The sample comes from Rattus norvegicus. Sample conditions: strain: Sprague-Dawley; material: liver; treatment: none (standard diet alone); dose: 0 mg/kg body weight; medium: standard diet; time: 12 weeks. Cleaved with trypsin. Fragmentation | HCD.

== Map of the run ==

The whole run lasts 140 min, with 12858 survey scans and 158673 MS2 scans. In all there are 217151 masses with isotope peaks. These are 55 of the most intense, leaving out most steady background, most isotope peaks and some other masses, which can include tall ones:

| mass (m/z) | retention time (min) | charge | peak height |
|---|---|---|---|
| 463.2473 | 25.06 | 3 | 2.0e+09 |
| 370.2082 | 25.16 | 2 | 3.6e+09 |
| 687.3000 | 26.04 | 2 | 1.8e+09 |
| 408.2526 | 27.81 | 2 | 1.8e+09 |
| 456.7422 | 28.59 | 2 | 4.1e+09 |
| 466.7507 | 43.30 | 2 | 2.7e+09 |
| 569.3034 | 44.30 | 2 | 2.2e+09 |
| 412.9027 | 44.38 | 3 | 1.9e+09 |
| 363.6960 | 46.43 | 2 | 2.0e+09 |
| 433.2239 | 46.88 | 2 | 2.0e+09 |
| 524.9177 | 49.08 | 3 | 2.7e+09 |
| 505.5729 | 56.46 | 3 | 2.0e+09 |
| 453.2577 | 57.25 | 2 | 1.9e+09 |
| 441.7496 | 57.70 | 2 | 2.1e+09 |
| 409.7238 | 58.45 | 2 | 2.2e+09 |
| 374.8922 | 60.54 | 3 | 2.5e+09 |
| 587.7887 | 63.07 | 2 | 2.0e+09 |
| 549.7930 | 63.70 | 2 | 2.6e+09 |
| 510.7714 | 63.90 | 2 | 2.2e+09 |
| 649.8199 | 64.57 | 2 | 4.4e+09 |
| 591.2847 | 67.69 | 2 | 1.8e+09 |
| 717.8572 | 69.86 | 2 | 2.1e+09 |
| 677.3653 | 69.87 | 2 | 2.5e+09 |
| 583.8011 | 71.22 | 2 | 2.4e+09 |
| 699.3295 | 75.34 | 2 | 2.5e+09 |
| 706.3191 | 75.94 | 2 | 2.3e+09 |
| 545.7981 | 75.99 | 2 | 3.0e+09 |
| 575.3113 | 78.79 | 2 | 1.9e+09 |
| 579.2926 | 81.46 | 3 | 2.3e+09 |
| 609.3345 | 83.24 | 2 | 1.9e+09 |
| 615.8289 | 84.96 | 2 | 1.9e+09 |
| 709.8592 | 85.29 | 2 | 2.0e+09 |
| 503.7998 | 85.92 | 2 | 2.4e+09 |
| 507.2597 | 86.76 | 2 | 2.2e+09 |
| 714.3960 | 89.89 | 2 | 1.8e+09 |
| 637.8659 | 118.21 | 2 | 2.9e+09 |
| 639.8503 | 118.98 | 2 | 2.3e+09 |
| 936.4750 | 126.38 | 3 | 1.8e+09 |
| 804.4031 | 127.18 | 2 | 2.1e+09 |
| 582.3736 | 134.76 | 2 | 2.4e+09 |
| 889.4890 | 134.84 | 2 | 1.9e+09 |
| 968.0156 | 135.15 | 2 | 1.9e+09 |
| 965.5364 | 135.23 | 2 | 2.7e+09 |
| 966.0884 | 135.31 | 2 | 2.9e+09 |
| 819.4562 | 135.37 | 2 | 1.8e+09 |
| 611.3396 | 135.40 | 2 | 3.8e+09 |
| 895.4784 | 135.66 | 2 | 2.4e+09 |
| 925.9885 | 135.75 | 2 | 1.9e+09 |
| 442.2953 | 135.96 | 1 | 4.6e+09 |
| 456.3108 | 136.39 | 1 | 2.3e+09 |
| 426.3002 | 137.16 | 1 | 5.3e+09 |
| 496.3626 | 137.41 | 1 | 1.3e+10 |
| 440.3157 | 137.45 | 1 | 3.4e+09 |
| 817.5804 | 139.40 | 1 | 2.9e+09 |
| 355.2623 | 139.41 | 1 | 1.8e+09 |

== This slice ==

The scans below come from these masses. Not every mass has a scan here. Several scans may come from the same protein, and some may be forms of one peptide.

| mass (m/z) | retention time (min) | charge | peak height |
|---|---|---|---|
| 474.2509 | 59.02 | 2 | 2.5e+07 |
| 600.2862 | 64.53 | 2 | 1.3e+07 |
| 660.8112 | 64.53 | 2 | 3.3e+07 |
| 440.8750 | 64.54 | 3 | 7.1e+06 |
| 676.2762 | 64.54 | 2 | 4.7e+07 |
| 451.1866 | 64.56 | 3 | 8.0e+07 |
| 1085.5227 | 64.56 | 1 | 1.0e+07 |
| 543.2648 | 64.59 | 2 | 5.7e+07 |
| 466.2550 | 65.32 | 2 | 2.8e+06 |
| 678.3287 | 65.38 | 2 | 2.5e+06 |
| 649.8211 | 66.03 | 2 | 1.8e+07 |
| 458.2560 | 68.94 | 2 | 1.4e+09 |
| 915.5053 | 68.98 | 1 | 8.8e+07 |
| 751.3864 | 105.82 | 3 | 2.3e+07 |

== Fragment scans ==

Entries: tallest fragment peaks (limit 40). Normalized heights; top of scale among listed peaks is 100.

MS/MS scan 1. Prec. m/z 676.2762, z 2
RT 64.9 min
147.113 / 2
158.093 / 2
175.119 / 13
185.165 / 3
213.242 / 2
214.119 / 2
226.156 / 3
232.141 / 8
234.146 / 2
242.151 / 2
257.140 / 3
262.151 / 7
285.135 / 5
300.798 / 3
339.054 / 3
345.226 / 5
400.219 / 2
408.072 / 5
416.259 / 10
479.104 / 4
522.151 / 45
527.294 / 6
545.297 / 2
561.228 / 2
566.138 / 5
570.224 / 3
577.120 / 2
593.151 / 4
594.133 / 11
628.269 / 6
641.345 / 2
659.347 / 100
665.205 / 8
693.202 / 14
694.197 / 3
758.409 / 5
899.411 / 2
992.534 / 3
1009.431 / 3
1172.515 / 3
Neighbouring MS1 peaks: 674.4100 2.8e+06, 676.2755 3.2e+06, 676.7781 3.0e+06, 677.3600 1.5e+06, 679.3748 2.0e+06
Likeliest peptide: VNPDDVGGEALGR and an iron(III) ion in place of three protons (+52.911 Da), position not fixed by the fragments
How sure: 0.90
Peak annotations: 175.119 y1 | 232.141 y2 | 345.226 y3 | 416.259 y4 | 545.297 y5 | 659.347 y7 | 758.409 y8 | 214.119 b2 | 479.104 b4 | 594.133 b5 | 693.202 b6 | 158.093 y1-NH3 | 527.294 y5-H2O | 641.345 y7-H2O | 577.120 b5-NH3 | 566.138 a5 | 665.205 a6 | 242.151 internal ALG

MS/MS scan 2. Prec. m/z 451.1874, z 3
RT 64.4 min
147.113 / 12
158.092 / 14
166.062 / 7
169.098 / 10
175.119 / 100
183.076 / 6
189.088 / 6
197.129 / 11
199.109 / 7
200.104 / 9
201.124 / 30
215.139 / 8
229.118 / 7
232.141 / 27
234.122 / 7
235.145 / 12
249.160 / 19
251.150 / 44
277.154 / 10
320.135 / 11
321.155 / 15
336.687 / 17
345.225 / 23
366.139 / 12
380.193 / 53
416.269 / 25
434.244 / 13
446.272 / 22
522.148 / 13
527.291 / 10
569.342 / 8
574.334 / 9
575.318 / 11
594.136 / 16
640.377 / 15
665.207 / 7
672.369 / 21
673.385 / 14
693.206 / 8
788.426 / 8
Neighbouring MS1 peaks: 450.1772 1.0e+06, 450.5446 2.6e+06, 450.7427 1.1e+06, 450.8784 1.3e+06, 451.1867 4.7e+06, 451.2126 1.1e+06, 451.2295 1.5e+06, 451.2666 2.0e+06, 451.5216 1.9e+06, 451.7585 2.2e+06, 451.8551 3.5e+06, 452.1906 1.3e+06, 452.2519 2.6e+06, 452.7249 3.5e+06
The same neutral mass as scan 1, at another charge. Recurring here: scan 1's b5, b6, y1, y2 and y3.
Likeliest peptide: VNPDDVGGEALGR with an iron(III) ion in place of three protons (+52.911 Da) (unlocalised)
How sure: 0.90
Peak annotations: 175.119 y1 | 232.141 y2 | 345.225 y3 | 594.136 b5 | 693.206 b6 | 158.092 y1-NH3 | 527.291 y5-H2O | 665.207 a6

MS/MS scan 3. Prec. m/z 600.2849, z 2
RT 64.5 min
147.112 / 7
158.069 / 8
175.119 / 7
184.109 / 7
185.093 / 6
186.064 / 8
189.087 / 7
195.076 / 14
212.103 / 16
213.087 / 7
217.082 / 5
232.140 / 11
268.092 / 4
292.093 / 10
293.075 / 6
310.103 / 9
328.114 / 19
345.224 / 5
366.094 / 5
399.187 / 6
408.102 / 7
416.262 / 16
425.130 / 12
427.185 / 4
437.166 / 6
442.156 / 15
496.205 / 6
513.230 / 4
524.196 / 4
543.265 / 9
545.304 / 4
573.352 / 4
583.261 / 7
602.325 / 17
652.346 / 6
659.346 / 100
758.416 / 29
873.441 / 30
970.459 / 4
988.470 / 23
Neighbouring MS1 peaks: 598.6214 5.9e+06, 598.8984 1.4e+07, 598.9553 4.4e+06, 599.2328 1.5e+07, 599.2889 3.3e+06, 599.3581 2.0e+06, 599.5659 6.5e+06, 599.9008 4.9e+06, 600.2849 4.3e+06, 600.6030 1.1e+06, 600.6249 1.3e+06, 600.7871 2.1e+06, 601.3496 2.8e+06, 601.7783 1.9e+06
Relative to scan 1, this peptide measures about 151.98 Da lighter. The two peak together, so the shorter may have broken off the longer in the ion source. The peaks in common include that scan's y1, y2, y3, y4, y5, y7 and y8. Shifted by that mass: scan 1's b5 to 442.156 (b4 here).
Likeliest peptide: NPDDVGGEALGR
How sure: 0.99
Peak annotations: 175.119 y1 | 232.140 y2 | 345.224 y3 | 416.262 y4 | 545.304 y5 | 602.325 y6 | 659.346 y7 | 758.416 y8 | 873.441 y9 | 988.470 y10 | 543.265 y11++ | 212.103 b2 | 442.156 b4 | 970.459 y10-H2O | 195.076 b2-NH3 | 310.103 b3-NH3 | 425.130 b4-NH3 | 524.196 b5-NH3 | 184.109 a2 | 185.093 internal PD-CO | 213.087 internal PD | 328.114 internal PDD | 427.185 internal PDDV

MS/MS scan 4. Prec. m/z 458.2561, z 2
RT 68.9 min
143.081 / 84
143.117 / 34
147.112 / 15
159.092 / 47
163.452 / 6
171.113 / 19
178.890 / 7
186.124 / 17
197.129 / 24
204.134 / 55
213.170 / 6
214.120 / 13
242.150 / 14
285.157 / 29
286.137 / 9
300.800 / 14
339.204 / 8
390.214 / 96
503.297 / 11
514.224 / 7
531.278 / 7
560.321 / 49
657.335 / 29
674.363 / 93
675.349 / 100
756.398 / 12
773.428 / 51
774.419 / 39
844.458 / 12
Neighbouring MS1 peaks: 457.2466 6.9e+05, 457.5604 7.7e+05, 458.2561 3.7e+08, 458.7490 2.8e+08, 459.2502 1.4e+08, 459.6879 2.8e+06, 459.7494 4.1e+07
Likeliest peptide: AAVNGLWGK
How sure: 0.99
Peak annotations: 147.112 y1 | 204.134 y2 | 390.214 y3 | 503.297 y4 | 560.321 y5 | 674.363 y6 | 773.428 y7 | 844.458 y8 | 143.081 b2 | 242.150 b3 | 186.124 y2-H2O | 657.335 y6-NH3 | 756.398 y7-NH3 | 143.117 internal AV-CO | 171.113 internal AV | 214.120 internal VN | 285.157 internal AVN | 159.092 imm. W

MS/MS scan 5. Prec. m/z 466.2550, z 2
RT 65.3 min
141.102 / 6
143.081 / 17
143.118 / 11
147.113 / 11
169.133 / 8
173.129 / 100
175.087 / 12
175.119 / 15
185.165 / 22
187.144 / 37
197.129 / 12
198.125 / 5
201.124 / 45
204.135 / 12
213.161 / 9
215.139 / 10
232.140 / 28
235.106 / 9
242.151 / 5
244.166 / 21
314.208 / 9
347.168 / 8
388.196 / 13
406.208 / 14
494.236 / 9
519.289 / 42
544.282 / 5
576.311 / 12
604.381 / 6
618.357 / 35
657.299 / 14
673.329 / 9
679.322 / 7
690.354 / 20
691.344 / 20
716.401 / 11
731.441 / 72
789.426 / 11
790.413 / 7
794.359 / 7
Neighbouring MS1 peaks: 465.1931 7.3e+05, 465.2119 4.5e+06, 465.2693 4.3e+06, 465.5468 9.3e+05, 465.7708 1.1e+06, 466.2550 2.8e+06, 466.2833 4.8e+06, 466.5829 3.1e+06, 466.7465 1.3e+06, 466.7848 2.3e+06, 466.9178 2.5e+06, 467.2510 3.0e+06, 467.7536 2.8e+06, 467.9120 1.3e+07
Against scan 4, this peptide measures about 16.00 Da heavier. The peaks in common include scan 4's b2, b3, y1 and y2. Shifted by that mass: scan 4's y3 to 406.208, y4 to 519.289, y5 to 576.311, y6 to 690.354, y7 to 789.426.
Likeliest peptide: AAVNGLW[Oxidation]GK
How sure: 0.90
Peak annotations: 147.113 y1 | 204.135 y2 | 406.208 y3 | 519.289 y4 | 576.311 y5 | 690.354 y6 | 789.426 y7 | 143.081 b2 | 242.151 b3 | 388.196 y3-H2O | 673.329 y6-NH3

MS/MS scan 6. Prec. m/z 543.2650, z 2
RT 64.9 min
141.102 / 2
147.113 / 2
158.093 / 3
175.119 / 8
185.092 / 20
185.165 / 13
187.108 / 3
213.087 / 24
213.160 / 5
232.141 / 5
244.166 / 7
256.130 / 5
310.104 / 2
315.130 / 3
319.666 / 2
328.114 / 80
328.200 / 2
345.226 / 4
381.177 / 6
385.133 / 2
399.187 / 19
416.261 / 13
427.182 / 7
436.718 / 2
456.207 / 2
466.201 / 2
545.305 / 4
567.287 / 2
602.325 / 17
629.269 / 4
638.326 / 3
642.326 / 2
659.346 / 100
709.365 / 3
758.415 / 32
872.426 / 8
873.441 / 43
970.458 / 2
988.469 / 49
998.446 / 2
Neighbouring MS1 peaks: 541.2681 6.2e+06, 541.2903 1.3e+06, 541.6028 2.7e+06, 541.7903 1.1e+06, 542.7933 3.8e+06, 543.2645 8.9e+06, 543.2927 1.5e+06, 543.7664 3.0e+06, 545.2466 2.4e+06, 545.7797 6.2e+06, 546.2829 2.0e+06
Compared with scan 3, this peptide measures about 114.04 Da lighter. The peaks in common include that scan's y3, y4, y5, y6, y7, y8, y9 and y10. Moved by the same mass: that scan's b4 to 328.114 (b3 here).
Likeliest peptide: PDDVGGEALGR
How sure: 0.99
Peak annotations: 175.119 y1 | 232.141 y2 | 345.226 y3 | 416.261 y4 | 545.305 y5 | 602.325 y6 | 659.346 y7 | 758.415 y8 | 873.441 y9 | 988.469 y10 | 213.087 b2 | 328.114 b3 | 427.182 b4 | 158.093 y1-NH3 | 328.200 y3-NH3 | 642.326 y7-NH3 | 970.458 y10-H2O | 310.104 b3-H2O | 185.092 a2 | 399.187 a4 | 315.130 internal GGEA

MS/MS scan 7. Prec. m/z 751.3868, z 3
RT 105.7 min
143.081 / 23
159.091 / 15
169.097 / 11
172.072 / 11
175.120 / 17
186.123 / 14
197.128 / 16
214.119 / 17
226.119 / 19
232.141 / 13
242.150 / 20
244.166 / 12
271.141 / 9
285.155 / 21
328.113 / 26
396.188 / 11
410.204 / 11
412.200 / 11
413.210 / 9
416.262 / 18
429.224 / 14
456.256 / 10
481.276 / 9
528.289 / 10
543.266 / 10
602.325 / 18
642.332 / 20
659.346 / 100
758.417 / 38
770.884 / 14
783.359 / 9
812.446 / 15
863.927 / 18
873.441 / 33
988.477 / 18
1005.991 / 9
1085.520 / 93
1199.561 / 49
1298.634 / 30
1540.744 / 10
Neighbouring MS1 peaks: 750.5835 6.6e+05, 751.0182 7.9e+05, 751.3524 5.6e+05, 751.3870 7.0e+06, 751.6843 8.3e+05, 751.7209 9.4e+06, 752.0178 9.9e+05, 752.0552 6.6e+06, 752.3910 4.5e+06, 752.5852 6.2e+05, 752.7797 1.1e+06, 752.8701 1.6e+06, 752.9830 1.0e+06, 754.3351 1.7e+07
Against scan 3, this peptide measures about 1052.58 Da heavier. Recurring here: scan 3's y2, y4, y6, y7, y8, y9, y10 and y11++.
Likeliest peptide: AAVNGLWGK[Carbamidomethyl]VNPDDVGGEALGR
How sure: 0.75
Peak annotations: 175.120 y1 | 232.141 y2 | 416.262 y4 | 602.325 y6 | 659.346 y7 | 758.417 y8 | 873.441 y9 | 988.477 y10 | 1085.520 y11 | 543.266 y11++ | 1199.561 y12 | 1298.634 y13 | 770.884 y15++ | 863.927 y16++ | 1005.991 y19++ | 143.081 b2 | 242.150 b3 | 413.210 b5 | 396.188 b5-NH3 | 172.072 internal NG | 186.123 internal VN-CO | 214.119 internal VN | 271.141 internal VNG | 285.155 internal AVN | 328.113 internal PDD | 429.224 internal WGK[Carbamidomethyl] | 456.256 internal GK[Carbamidomethyl]VN | 528.289 internal WGK[Carbamidomethyl]V | 159.091 imm. W

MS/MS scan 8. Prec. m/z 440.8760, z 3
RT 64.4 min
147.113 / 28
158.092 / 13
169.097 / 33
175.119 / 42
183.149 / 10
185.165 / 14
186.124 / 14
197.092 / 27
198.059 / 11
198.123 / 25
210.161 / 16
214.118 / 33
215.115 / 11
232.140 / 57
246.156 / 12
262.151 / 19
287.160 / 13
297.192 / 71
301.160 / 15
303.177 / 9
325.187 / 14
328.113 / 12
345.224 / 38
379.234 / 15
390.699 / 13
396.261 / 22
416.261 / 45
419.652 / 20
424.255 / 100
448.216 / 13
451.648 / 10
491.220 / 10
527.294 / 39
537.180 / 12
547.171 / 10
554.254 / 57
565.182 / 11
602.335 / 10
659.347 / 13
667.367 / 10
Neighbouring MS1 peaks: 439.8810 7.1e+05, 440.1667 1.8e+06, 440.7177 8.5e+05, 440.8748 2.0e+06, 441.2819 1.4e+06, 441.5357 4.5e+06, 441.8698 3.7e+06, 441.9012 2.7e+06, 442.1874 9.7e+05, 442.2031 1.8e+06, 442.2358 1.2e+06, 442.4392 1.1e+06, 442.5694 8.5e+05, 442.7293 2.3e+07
Against scan 1, the neutral mass is about 30.93 Da lighter. Shared peaks include scan 1's b2, y1, y2, y3, y4 and y7.
Likeliest peptide: VNPDDVGGEALGR with a sodium ion in place of a proton (+21.982 Da); the site is not settled
How sure: 0.90
Peak annotations: 175.119 y1 | 232.140 y2 | 345.224 y3 | 416.261 y4 | 659.347 y7 | 448.216 y9++ | 554.254 y11++ | 214.118 b2 | 158.092 y1-NH3 | 215.115 y2-NH3 | 527.294 y5-H2O | 197.092 b2-NH3 | 186.124 a2

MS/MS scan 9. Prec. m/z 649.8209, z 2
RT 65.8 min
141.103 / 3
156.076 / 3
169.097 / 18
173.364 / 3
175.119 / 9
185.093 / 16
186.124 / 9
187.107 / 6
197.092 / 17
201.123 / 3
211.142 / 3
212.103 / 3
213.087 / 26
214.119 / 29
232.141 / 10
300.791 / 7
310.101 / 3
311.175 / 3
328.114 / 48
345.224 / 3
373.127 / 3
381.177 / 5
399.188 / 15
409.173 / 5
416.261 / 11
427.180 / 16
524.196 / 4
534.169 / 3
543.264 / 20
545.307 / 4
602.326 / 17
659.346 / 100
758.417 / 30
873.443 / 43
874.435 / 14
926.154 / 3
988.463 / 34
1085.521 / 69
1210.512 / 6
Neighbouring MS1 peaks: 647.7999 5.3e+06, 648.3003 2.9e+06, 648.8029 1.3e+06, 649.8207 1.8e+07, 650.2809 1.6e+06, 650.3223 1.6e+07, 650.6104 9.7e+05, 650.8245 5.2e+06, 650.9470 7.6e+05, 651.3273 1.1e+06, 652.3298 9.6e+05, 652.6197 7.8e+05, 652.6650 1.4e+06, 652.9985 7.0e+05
Compared with scan 8, this peptide measures about 21.98 Da lighter. Recurring here: scan 8's b2, y1, y2, y3, y4 and y7. Shifted by that mass, divided by the ion's charge: that scan's y11++ to 543.264.
Likeliest peptide: VNPDDVGGEALGR
How sure: 0.99
Peak annotations: 175.119 y1 | 232.141 y2 | 345.224 y3 | 416.261 y4 | 545.307 y5 | 602.326 y6 | 659.346 y7 | 758.417 y8 | 873.443 y9 | 988.463 y10 | 1085.521 y11 | 543.264 y11++ | 214.119 b2 | 311.175 b3 | 197.092 b2-NH3 | 409.173 b4-NH3 | 524.196 b5-NH3 | 186.124 a2 | 185.093 internal PD-CO | 212.103 internal NP | 213.087 internal PD | 328.114 internal PDD | 427.180 internal PDDV

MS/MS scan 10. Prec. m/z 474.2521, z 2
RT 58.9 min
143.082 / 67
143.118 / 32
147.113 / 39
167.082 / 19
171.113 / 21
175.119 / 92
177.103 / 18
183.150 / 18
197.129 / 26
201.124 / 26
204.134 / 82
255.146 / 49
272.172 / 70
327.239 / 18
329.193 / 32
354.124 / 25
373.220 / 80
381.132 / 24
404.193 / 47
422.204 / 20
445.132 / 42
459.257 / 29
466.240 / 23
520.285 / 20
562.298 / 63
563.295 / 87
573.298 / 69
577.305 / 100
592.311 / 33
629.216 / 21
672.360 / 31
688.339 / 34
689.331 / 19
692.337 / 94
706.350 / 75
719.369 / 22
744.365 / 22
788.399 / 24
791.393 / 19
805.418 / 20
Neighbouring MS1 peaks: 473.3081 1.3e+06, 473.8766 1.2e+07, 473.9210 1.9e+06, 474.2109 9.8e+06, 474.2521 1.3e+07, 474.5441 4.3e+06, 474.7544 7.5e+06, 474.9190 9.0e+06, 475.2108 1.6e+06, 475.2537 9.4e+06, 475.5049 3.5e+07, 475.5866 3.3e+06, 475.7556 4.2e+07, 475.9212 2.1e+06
Against scan 4, the neutral mass is about 31.99 Da heavier. The peaks in common include that scan's b2, y1 and y2. Moved by the same mass: scan 4's y3 to 422.204, y5 to 592.311, y6 to 706.350, y7 to 805.418.
Likeliest peptide: AAVNGLW[Dioxidation]GK
How sure: 0.90
Peak annotations: 147.113 y1 | 204.134 y2 | 422.204 y3 | 592.311 y5 | 706.350 y6 | 805.418 y7 | 143.082 b2 | 744.365 b7 | 404.193 y3-H2O | 689.331 y6-NH3 | 788.399 y7-NH3

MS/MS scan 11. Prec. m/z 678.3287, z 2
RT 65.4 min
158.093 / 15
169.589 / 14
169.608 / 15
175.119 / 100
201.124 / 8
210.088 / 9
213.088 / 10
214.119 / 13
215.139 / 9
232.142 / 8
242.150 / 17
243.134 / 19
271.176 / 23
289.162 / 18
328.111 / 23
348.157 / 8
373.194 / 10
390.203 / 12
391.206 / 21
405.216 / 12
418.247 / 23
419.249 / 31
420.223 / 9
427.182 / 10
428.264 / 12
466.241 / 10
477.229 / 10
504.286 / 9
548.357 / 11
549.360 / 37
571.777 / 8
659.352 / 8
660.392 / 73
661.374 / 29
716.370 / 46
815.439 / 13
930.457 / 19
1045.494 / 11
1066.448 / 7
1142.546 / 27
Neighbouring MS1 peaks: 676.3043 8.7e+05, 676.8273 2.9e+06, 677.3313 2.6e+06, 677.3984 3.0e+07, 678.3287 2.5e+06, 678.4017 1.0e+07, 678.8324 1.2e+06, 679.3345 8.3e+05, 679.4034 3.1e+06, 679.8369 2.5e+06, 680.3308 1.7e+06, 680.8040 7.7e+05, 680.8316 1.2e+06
Relative to scan 9, the neutral mass is about 57.02 Da heavier. Recurring here: scan 9's b2, y1 and y2. Shifted by that mass: scan 9's y6 to 659.352, y7 to 716.370, y8 to 815.439, y10 to 1045.494, y11 to 1142.546.
Likeliest peptide: VNPDDVGGE[Carbamidomethyl]ALGR
How sure: 0.65
Peak annotations: 175.119 y1 | 232.142 y2 | 659.352 y6 | 716.370 y7 | 815.439 y8 | 1045.494 y10 | 1142.546 y11 | 571.777 y11++ | 214.119 b2 | 158.093 y1-NH3 | 242.150 internal ALG | 427.182 internal PDDV

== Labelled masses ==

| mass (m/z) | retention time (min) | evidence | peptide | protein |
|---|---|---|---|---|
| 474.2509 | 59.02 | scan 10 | AAVNGLW[Dioxidation]GK | Hbb (or a close relative) |
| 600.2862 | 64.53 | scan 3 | NPDDVGGEALGR | Hbb (or a close relative) |
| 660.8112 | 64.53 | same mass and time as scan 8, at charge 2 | VNPDDVGGEALGR with a sodium ion in place of a proton (+21.982 Da) (unlocalised) | Hbb (or a close relative) |
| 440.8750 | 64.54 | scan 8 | VNPDDVGGEALGR plus a sodium ion in place of a proton (+21.982 Da), site not determined | Hbb (or a close relative) |
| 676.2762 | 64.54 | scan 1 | VNPDDVGGEALGR and an iron(III) ion in place of three protons (+52.911 Da), position not fixed by the fragments | Hbb (or a close relative) |
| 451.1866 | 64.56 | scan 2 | VNPDDVGGEALGR plus an iron(III) ion in place of three protons (+52.911 Da), site not determined | Hbb (or a close relative) |
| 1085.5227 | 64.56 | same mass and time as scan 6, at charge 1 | PDDVGGEALGR | Hbb (or a close relative) |
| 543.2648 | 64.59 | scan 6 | PDDVGGEALGR | Hbb (or a close relative) |
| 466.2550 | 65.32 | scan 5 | AAVNGLW[Oxidation]GK | Hbb (or a close relative) |
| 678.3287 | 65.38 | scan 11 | VNPDDVGGE[Carbamidomethyl]ALGR (uncertain) | Hbb (or a close relative), if the peptide is right |
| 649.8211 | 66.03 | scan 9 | VNPDDVGGEALGR | Hbb (or a close relative) |
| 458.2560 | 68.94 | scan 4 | AAVNGLWGK | Hbb (or a close relative) |
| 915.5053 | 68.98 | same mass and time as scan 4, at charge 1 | AAVNGLWGK | Hbb (or a close relative) |
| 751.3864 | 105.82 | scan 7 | AAVNGLWGK[Carbamidomethyl]VNPDDVGGEALGR (uncertain) | Hbb (or a close relative), if the peptide is right |

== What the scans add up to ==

- Scans 1, 2, 3, 4, 5, 6, 8, 9 and 10: 4 peptides of Hemoglobin subunit beta-1 (Hbb, P02091). These scans cover residues 10-31 of its 147 residues. Scans 7 and 11 may belong here too.